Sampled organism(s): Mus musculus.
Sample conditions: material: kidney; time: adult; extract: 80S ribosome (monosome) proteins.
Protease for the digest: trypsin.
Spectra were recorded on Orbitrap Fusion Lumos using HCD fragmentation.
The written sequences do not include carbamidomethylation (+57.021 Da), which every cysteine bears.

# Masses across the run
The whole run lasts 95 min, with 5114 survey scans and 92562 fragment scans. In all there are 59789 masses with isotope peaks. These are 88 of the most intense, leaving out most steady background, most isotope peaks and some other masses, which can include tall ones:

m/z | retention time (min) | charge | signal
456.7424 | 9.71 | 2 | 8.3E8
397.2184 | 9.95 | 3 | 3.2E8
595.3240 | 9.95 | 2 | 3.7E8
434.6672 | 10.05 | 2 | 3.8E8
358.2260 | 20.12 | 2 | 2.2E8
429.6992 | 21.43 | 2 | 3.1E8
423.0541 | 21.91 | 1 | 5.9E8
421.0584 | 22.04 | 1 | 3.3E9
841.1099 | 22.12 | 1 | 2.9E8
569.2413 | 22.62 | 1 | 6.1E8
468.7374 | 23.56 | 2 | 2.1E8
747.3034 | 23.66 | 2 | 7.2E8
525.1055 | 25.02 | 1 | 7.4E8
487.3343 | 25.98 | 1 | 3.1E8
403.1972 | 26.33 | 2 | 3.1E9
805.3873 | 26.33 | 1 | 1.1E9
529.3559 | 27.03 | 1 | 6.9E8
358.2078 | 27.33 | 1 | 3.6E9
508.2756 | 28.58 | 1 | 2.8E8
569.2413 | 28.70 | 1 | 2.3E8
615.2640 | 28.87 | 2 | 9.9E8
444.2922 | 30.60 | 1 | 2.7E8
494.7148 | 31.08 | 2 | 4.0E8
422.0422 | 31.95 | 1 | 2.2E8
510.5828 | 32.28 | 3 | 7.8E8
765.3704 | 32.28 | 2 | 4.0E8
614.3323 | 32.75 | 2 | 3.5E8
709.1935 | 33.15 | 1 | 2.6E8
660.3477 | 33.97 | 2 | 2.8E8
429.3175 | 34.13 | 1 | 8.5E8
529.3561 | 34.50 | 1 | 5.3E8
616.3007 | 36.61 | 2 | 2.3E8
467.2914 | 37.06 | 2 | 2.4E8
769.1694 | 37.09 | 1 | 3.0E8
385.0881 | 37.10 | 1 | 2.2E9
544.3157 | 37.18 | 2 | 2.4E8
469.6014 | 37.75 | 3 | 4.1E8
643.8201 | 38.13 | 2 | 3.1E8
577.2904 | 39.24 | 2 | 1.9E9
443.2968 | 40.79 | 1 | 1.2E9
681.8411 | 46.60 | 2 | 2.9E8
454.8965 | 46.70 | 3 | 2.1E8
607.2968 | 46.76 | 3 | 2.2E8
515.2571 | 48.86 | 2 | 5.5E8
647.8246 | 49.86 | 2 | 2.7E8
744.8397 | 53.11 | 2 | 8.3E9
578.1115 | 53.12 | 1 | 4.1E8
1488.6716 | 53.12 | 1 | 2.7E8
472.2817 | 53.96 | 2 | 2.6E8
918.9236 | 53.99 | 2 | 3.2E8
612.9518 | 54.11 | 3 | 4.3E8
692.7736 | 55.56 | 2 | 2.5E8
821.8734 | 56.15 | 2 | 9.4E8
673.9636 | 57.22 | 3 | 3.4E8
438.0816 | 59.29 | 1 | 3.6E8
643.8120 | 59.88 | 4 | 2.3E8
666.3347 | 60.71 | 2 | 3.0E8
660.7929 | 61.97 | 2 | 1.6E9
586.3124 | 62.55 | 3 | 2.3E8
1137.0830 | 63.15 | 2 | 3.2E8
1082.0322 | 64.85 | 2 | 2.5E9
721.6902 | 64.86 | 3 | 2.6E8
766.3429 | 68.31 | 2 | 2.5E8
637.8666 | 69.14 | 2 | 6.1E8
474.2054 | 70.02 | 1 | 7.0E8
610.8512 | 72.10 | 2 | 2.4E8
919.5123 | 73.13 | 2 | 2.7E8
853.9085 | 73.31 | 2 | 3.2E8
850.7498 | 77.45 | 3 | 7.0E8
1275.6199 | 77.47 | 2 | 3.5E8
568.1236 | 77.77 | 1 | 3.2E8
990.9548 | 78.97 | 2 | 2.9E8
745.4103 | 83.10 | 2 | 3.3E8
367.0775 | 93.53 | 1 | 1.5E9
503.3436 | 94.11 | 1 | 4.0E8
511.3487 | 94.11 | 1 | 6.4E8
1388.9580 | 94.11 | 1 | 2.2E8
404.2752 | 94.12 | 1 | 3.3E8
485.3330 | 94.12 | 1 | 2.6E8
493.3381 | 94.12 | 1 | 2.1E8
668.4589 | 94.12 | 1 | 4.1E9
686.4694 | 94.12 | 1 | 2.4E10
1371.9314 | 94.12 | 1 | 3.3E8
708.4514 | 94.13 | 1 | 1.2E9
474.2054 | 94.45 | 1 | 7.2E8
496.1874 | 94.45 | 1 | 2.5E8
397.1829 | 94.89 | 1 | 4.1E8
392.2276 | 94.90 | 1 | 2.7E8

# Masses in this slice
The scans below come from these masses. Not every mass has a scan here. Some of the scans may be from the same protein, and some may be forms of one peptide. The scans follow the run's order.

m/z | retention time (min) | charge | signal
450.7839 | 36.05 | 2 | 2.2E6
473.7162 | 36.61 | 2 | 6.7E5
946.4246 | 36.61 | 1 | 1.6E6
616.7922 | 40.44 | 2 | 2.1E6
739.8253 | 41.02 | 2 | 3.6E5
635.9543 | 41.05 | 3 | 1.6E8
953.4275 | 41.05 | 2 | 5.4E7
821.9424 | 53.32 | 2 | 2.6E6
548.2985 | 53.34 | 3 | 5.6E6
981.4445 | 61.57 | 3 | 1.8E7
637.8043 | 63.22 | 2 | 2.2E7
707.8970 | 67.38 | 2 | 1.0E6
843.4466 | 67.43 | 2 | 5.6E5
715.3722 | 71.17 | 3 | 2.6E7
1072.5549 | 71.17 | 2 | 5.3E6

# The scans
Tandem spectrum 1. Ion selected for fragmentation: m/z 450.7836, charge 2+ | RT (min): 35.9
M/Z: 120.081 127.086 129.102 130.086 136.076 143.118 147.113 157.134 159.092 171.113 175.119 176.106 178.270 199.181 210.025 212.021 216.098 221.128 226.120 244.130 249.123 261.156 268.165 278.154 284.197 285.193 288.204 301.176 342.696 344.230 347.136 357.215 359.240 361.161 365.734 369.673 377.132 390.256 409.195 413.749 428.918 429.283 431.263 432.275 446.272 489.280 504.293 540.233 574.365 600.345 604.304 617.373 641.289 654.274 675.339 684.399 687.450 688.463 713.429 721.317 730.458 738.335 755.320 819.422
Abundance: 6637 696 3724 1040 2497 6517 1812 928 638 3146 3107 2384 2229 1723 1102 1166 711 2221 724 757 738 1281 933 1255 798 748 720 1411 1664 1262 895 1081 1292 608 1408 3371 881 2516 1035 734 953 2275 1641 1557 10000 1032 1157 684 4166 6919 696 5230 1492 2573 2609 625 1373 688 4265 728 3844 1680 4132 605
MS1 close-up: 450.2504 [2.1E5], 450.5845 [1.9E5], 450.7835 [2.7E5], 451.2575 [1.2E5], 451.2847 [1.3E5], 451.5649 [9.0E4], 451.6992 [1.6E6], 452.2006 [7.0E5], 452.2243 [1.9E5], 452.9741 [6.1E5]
Proposed peptide: GLIK[Carbamyl]SAIR - high, 90%
From: Pyruvate dehydrogenase E1 component subunit beta, mitochondrial (Pdhb, Q9D051)
Peaks accounted for: 175.119: y1; 288.204: y2; 359.240: y3; 446.272: y4; 617.373: y5; 730.458: y6; 365.734: y6^2; 171.113: b2; 284.197: b3; 600.345: y5-NH3; 713.429: y6-NH3; 357.215: y6-NH3^2; 143.118: a2

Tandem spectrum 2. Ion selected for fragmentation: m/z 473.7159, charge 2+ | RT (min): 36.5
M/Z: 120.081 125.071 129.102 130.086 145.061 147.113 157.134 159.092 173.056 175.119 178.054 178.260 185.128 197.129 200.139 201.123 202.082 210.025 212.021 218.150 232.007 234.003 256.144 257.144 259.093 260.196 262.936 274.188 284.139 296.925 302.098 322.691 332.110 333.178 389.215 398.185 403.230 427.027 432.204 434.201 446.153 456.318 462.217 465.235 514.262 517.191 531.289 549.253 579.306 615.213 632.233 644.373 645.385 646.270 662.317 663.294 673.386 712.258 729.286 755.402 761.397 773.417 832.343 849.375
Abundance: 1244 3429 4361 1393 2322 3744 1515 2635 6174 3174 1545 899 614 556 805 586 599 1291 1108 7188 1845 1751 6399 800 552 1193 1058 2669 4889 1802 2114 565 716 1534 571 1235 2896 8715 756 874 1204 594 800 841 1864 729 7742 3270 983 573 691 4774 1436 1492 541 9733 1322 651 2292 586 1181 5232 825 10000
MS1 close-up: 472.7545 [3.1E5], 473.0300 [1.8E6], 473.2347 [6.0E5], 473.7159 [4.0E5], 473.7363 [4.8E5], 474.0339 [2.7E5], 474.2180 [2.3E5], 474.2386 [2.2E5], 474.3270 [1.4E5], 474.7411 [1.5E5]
Proposed peptide: PWNSEDAK - very high, 99%
From: Pyruvate dehydrogenase E1 component subunit beta, mitochondrial (Pdhb, Q9D051)
Peaks accounted for: 147.113: y1; 218.150: y2; 333.178: y3; 462.217: y4; 549.253: y5; 663.294: y6; 849.375: y7; 284.139: b2; 398.185: b3; 729.286: b6; 129.102: y1-H2O; 130.086: y1-NH3; 200.139: y2-H2O; 201.123: y2-NH3; 646.270: y6-NH3; 832.343: y7-NH3; 712.258: b6-NH3; 256.144: a2; 332.110: internal-SED; 446.153: internal-NSED; 159.092: immonium W

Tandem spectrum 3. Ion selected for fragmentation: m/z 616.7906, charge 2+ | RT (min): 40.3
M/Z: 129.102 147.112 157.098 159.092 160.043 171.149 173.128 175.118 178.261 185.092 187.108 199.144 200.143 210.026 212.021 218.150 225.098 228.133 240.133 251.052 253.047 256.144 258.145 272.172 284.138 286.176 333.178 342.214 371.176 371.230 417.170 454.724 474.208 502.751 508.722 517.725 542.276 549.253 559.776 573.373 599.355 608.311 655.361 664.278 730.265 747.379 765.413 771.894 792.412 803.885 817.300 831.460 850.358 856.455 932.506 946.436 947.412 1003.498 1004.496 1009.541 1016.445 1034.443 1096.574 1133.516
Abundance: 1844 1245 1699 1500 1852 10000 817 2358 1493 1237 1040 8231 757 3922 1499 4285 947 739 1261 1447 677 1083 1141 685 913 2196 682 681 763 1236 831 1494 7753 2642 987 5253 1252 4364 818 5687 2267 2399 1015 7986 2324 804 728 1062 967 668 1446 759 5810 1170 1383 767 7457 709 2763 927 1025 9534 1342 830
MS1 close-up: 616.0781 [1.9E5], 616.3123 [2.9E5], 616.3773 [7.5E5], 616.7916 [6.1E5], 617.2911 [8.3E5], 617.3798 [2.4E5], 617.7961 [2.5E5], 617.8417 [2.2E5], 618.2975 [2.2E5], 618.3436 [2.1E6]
Compared with scan 2, this peptide measures about 286.15 Da heavier. The peaks in common include that scan's y1, y2, y3 and y5.
Proposed peptide: VVSPWN[Deamidated]SEDAK - very high, 99%
From: Pyruvate dehydrogenase E1 component subunit beta, mitochondrial (Pdhb, Q9D051)
Peaks accounted for: 147.112: y1; 218.150: y2; 333.178: y3; 549.253: y5; 664.278: y6; 850.358: y7; 947.412: y8; 474.208: y8^2; 1034.443: y9; 517.725: y9^2; 1133.516: y10; 199.144: b2; 286.176: b3; 129.102: y1-H2O; 417.170: y7-NH3^2; 508.722: y9-H2O^2; 171.149: a2; 157.098: internal-SP-CO; 185.092: internal-SP; 187.108: internal-VS; 256.144: internal-PW-CO; 284.138: internal-PW; 730.265: internal-PWN[Deamidated]SED; 159.092: immonium W

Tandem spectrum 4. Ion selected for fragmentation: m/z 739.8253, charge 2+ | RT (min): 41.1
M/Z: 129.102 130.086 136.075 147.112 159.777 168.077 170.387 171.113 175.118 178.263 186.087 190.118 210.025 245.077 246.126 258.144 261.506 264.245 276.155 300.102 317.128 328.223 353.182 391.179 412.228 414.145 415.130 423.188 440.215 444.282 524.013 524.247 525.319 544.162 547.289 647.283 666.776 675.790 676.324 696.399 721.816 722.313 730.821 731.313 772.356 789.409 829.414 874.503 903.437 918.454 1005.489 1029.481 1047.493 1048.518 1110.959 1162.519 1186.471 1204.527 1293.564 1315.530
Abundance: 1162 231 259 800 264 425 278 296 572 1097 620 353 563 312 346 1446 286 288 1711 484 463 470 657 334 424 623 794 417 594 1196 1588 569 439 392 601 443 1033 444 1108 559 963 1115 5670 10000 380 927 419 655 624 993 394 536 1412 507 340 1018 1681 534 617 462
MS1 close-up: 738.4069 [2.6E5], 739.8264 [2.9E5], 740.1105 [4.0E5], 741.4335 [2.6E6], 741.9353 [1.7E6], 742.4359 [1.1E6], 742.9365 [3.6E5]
Proposed peptide: QGMDEELERDEK - very high, 99%
From: Pyruvate dehydrogenase E1 component subunit beta, mitochondrial (Pdhb, Q9D051)
Peaks accounted for: 147.112: y1; 276.155: y2; 391.179: y3; 676.324: y5; 789.409: y6; 918.454: y7; 1047.493: y8; 524.247: y8^2; 1162.519: y9; 1293.564: y10; 647.283: y10^2; 675.790: y11^2; 186.087: b2; 317.128: b3; 666.776: b11^2; 129.102: y1-H2O; 130.086: y1-NH3; 258.144: y2-H2O; 1029.481: y8-H2O; 168.077: b2-H2O; 300.102: b3-NH3; 414.145: b4-H2O; 415.130: b4-NH3; 1186.471: b10-NH3; 730.821: parent-H2O^2; 731.313: parent-NH3^2; 245.077: internal-DE

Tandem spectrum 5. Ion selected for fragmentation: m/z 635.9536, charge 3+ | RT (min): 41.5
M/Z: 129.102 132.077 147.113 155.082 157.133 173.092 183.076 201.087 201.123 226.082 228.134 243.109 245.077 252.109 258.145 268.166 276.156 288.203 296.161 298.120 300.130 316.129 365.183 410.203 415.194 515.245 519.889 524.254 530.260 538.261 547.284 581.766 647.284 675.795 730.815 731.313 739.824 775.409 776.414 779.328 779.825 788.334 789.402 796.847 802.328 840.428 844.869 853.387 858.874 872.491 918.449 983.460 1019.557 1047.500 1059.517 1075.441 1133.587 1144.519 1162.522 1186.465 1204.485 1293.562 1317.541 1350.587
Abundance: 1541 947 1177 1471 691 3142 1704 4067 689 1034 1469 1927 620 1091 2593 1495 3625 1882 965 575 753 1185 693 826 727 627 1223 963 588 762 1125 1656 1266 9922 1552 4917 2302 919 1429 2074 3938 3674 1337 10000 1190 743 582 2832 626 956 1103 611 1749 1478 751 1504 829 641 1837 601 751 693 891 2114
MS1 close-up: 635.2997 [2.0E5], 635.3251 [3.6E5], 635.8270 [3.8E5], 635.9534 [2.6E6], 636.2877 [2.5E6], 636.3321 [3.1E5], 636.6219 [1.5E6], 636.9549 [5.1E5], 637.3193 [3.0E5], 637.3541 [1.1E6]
Compared with scan 4, the neutral mass is about 427.20 Da heavier. Shared peaks include scan 4's y2, y7, y8, y8^2, y9, y10, y10^2 and y11^2.
Proposed peptide: EAINQGMDEELERDEK - very high, 99%
From: Pyruvate dehydrogenase E1 component subunit beta, mitochondrial (Pdhb, Q9D051)
Peaks accounted for: 147.113: y1; 276.156: y2; 547.284: y4; 918.449: y7; 1047.500: y8; 524.254: y8^2; 1162.522: y9; 581.766: y9^2; 1293.562: y10; 647.284: y10^2; 1350.587: y11; 675.795: y11^2; 739.824: y12^2; 796.847: y13^2; 853.387: y14^2; 201.087: b2; 129.102: y1-H2O; 258.145: y2-H2O; 530.260: y4-NH3; 515.245: y8-H2O^2; 1144.519: y9-H2O; 730.815: y12-H2O^2; 731.313: y12-NH3^2; 788.334: y13-NH3^2; 844.869: y14-NH3^2; 183.076: b2-H2O; 296.161: b3-H2O; 410.203: b4-H2O; 538.261: b5-H2O; 173.092: a2; 228.134: internal-IN; 243.109: internal-NQ; 245.077: internal-DE; 300.130: internal-NQG

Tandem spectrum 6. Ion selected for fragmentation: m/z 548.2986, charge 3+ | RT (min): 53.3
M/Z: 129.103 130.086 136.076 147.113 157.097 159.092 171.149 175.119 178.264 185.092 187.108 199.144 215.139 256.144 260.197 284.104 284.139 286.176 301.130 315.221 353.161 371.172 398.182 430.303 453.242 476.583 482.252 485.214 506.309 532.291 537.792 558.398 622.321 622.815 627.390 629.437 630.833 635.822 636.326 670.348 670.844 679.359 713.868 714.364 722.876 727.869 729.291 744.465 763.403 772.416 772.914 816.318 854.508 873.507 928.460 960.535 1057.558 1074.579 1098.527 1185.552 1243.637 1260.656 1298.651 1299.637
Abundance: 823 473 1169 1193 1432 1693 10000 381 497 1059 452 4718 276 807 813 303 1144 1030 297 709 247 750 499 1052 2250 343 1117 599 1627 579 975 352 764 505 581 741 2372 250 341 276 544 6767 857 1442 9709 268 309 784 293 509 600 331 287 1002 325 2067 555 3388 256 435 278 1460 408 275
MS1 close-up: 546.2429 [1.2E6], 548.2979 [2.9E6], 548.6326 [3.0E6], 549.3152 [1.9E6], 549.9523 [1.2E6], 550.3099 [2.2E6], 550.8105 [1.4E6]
Against scan 3, the neutral mass is about 410.31 Da heavier. Recurring here: that scan's b2, b3 and y1. Shifted by that mass, divided by the ion's charge: that scan's y6 to 1074.579 (y10 here), y7 to 1260.656 (y11 here), y8^2 to 679.359 (y12^2 here), y9^2 to 722.876 (y13^2 here).
Proposed peptide: VVSPWNSEDAKGLIK - very high, 99%
From: Pyruvate dehydrogenase E1 component subunit beta, mitochondrial (Pdhb, Q9D051)
Peaks accounted for: 147.113: y1; 260.197: y2; 430.303: y4; 558.398: y5; 629.437: y6; 315.221: y6^2; 744.465: y7; 873.507: y8; 960.535: y9; 1074.579: y10; 537.792: y10^2; 1260.656: y11; 630.833: y11^2; 679.359: y12^2; 453.242: y12^3; 722.876: y13^2; 482.252: y13^3; 772.416: y14^2; 199.144: b2; 286.176: b3; 129.103: y1-H2O; 130.086: y1-NH3; 1057.558: y10-NH3; 1243.637: y11-NH3; 622.321: y11-NH3^2; 670.348: y12-H2O^2; 670.844: y12-NH3^2; 713.868: y13-H2O^2; 714.364: y13-NH3^2; 763.403: y14-H2O^2; 171.149: a2; 157.097: internal-SP-CO; 185.092: internal-SP; 187.108: internal-VS; 256.144: internal-PW-CO; 284.139: internal-PW; 301.130: internal-WN; 353.161: internal-SPW-H2O; 371.172: internal-SPW; 398.182: internal-PWN; 485.214: internal-SPWN; 159.092: immonium W; 772.914: y14^2 iso1

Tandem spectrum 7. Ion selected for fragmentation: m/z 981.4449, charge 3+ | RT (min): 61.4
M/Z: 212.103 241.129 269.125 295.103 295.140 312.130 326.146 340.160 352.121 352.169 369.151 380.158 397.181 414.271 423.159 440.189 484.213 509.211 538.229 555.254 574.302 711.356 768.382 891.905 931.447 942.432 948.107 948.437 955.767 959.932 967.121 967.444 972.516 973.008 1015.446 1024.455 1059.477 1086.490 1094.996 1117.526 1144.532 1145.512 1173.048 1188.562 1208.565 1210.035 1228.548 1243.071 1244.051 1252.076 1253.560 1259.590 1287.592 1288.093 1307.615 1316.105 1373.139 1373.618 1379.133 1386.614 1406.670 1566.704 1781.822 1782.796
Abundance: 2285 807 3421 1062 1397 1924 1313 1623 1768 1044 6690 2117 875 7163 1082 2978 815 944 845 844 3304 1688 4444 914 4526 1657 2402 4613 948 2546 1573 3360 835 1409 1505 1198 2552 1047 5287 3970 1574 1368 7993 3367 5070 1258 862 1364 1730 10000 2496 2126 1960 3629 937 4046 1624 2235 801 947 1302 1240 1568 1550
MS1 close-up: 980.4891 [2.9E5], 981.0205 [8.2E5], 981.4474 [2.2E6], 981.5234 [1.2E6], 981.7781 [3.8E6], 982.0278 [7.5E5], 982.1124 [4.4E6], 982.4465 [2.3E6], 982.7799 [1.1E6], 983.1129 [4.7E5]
Proposed peptide: [Carbamyl]-GPNGASAGVAAQHSQCFAAWYGHCPGLK - moderate, 80%
From: Pyruvate dehydrogenase E1 component subunit beta, mitochondrial (Pdhb, Q9D051), if the peptide is right
Peaks accounted for: 414.271: y4; 574.302: y5; 711.356: y6; 768.382: y7; 931.447: y8; 1117.526: y9; 1188.562: y10; 1259.590: y11; 1406.670: y12; 1566.704: y13; 959.932: y16^2; 1059.477: y18^2; 1094.996: y19^2; 1144.532: y20^2; 1173.048: y21^2; 1208.565: y22^2; 1252.076: y23^2; 1287.592: y24^2; 1316.105: y25^2; 1373.139: y26^2; 948.107: y27^3; 312.130: b3; 369.151: b4; 440.189: b5; 1015.446: y17-NH3^2; 1086.490: y19-NH3^2; 1243.071: y23-H2O^2; 295.103: b3-NH3; 352.121: b4-NH3; 423.159: b5-NH3; 509.211: b6-H2O; 212.103: internal-PN; 269.125: internal-PNG; 340.160: internal-PNGA; 948.437: y27^3 iso1; 1288.093: y24^2 iso1

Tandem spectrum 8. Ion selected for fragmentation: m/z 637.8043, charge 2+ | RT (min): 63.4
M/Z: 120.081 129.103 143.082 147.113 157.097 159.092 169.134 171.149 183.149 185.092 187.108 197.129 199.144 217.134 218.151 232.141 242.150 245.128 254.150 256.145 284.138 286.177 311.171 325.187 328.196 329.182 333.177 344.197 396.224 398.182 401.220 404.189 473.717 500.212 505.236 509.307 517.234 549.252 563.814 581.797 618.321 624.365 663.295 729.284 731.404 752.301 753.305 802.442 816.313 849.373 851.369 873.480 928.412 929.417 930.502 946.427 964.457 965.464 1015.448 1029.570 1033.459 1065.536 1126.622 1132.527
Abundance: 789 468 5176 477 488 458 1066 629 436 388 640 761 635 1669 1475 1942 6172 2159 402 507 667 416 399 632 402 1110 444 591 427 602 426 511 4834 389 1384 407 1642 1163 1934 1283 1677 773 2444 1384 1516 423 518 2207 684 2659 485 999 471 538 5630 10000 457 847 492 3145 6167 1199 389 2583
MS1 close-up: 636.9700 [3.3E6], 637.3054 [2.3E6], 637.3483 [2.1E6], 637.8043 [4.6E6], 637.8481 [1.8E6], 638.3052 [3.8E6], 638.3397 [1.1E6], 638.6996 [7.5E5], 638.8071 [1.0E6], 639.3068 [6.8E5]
Compared with scan 3, this peptide measures about 42.03 Da heavier. Shared peaks include scan 3's y1, y2, y3 and y5.
Proposed peptide: [Carbamyl]-VVSPWNSEDAK - moderate, 75%
From: Pyruvate dehydrogenase E1 component subunit beta, mitochondrial (Pdhb, Q9D051), if the peptide is right
Peaks accounted for: 147.113: y1; 218.151: y2; 333.177: y3; 549.252: y5; 663.295: y6; 849.373: y7; 946.427: y8; 473.717: y8^2; 1033.459: y9; 517.234: y9^2; 1132.527: y10; 143.082: b1; 242.150: b2; 329.182: b3; 129.103: y1-H2O; 928.412: y8-H2O; 1015.448: y9-H2O; 311.171: b3-H2O; 157.097: internal-SP-CO; 185.092: internal-SP; 187.108: internal-VS; 256.145: internal-PW-CO; 284.138: internal-PW; 398.182: internal-PWN; 729.284: internal-PWNSED; 159.092: immonium W; 929.417: y8-H2O iso1

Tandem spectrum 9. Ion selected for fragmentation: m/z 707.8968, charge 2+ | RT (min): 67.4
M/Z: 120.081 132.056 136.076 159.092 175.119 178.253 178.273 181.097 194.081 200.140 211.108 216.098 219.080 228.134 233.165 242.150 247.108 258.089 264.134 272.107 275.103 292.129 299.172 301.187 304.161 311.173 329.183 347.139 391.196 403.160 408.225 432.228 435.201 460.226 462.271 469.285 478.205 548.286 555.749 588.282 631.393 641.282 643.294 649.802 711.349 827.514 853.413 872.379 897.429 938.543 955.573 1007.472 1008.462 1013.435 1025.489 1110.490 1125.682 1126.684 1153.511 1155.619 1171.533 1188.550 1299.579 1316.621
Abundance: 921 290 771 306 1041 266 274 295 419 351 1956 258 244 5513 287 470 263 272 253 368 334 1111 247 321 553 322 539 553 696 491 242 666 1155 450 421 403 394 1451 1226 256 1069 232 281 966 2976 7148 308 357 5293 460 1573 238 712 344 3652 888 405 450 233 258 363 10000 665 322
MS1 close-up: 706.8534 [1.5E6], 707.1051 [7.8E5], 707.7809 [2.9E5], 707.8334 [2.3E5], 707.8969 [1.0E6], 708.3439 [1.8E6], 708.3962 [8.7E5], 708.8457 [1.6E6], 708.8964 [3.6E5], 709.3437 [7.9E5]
Proposed peptide: MSAGLQPVPIVFR - very high, 99%
From: Pyruvate dehydrogenase E1 component subunit beta, mitochondrial (Pdhb, Q9D051)
Peaks accounted for: 175.119: y1; 631.393: y5; 827.514: y7; 955.573: y8; 1125.682: y10; 219.080: b2; 347.139: b4; 460.226: b5; 588.282: b6; 938.543: y8-NH3; 272.107: b3-H2O; 432.228: a5; 216.098: internal-SAG; 242.150: internal-AGL; 299.172: internal-GLQ; 329.183: internal-SAGL; 120.081: immonium F; 1126.684: y10 iso1

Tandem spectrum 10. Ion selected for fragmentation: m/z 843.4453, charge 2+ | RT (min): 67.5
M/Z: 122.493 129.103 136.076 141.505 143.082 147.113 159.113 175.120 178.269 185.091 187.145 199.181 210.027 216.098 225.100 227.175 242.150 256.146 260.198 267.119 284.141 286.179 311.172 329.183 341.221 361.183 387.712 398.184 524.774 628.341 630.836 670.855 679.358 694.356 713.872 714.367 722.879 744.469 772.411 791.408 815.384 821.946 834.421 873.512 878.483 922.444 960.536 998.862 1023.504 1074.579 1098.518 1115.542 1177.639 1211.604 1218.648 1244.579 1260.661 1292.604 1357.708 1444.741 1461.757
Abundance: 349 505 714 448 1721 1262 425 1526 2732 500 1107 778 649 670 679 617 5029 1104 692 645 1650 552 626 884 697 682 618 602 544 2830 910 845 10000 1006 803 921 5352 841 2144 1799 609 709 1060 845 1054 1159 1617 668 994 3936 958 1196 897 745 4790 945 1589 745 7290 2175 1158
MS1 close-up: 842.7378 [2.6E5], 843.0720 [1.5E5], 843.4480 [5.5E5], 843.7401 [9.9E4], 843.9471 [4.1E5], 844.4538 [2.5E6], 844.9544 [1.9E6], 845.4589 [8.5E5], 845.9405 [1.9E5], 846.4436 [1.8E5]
Compared with scan 6, the neutral mass is about 43.00 Da heavier. Shared peaks include that scan's y8, y9, y10, y11, y11^2, y12^2, y13^2 and y14^2. Shifted by that mass: scan 6's b2 to 242.150, b3 to 329.183.
Proposed peptide: [Carbamyl]-VVSPWNSEDAKGLIK - high, 85%
From: Pyruvate dehydrogenase E1 component subunit beta, mitochondrial (Pdhb, Q9D051)
Peaks accounted for: 147.113: y1; 260.198: y2; 744.469: y7; 873.512: y8; 960.536: y9; 1074.579: y10; 1260.661: y11; 630.836: y11^2; 1357.708: y12; 679.358: y12^2; 1444.741: y13; 722.879: y13^2; 772.411: y14^2; 143.082: b1; 242.150: b2; 329.183: b3; 129.103: y1-H2O; 670.855: y12-NH3^2; 713.872: y13-H2O^2; 714.367: y13-NH3^2; 311.172: b3-H2O; 185.091: internal-SP; 199.181: internal-LI-CO; 227.175: internal-LI; 256.146: internal-PW-CO; 284.141: internal-PW; 398.184: internal-PWN

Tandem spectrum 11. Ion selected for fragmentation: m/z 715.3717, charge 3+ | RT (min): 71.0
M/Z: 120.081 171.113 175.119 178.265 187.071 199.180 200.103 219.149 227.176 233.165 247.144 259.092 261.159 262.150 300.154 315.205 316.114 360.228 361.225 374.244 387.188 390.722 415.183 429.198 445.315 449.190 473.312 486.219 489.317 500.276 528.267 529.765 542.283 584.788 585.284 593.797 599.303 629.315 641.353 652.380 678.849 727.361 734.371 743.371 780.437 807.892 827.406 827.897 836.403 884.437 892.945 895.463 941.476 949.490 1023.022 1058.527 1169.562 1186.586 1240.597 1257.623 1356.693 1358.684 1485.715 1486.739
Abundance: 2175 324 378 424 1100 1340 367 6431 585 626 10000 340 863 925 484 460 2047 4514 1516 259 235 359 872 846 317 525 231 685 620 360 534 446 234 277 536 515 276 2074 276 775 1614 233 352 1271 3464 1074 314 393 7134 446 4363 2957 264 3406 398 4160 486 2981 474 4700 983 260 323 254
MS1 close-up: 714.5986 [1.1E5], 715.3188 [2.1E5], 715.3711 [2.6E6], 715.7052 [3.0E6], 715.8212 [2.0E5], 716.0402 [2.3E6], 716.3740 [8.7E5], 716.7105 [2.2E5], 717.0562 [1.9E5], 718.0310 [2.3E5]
Proposed peptide: VFLLGEEVAQYDGAYKVSR - very high, 99%
From: Pyruvate dehydrogenase E1 component subunit beta, mitochondrial (Pdhb, Q9D051)
Peaks accounted for: 175.119: y1; 262.150: y2; 489.317: y4; 652.380: y5; 780.437: y7; 390.722: y7^2; 895.463: y8; 1058.527: y9; 529.765: y9^2; 1186.586: y10; 593.797: y10^2; 1257.623: y11; 629.315: y11^2; 1356.693: y12; 678.849: y12^2; 743.371: y13^2; 807.892: y14^2; 836.403: y15^2; 892.945: y16^2; 949.490: y17^2; 1023.022: y18^2; 247.144: b2; 360.228: b3; 473.312: b4; 1169.562: y10-NH3; 584.788: y10-H2O^2; 585.284: y10-NH3^2; 1240.597: y11-NH3; 734.371: y13-H2O^2; 827.897: y15-NH3^2; 884.437: y16-NH3^2; 219.149: a2; 445.315: a4; 171.113: internal-LG; 187.071: internal-GE; 199.180: internal-LL-CO; 200.103: internal-AQ; 227.176: internal-LL; 233.165: internal-FL-CO; 259.092: internal-EE; 261.159: internal-FL; 300.154: internal-LGE; 315.205: internal-KVS; 316.114: internal-GEE; 374.244: internal-FLL; 415.183: internal-GEEV; 429.198: internal-LGEE; 120.081: immonium F

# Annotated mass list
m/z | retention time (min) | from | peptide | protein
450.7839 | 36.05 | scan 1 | GLIK[Carbamyl]SAIR | Pdhb
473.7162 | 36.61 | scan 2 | PWNSEDAK | Pdhb
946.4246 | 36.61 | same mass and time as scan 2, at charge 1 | PWNSEDAK | Pdhb
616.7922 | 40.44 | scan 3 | VVSPWN[Deamidated]SEDAK | Pdhb
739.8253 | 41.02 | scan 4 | QGMDEELERDEK | Pdhb
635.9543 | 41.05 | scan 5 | EAINQGMDEELERDEK | Pdhb
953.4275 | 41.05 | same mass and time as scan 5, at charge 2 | EAINQGMDEELERDEK | Pdhb
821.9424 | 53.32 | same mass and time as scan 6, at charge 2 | VVSPWNSEDAKGLIK | Pdhb
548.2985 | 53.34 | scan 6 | VVSPWNSEDAKGLIK | Pdhb
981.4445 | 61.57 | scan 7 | [Carbamyl]-GPNGASAGVAAQHSQCFAAWYGHCPGLK (uncertain) | Pdhb, if the peptide is right
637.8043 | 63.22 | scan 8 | [Carbamyl]-VVSPWNSEDAK (uncertain) | Pdhb, if the peptide is right
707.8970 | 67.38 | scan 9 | MSAGLQPVPIVFR | Pdhb
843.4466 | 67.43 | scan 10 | [Carbamyl]-VVSPWNSEDAKGLIK | Pdhb
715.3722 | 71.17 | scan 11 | VFLLGEEVAQYDGAYKVSR | Pdhb
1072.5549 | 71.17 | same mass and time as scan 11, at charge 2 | VFLLGEEVAQYDGAYKVSR | Pdhb

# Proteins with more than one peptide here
- Scans 1, 2, 3, 4, 5, 6, 9, 10 and 11: 8 peptides of Pyruvate dehydrogenase E1 component subunit beta, mitochondrial (Pdhb, Q9D051). These scans cover residues 37-71, 133-145 and 174-192 of its 359 residues. Scans 7 and 8 may belong here too.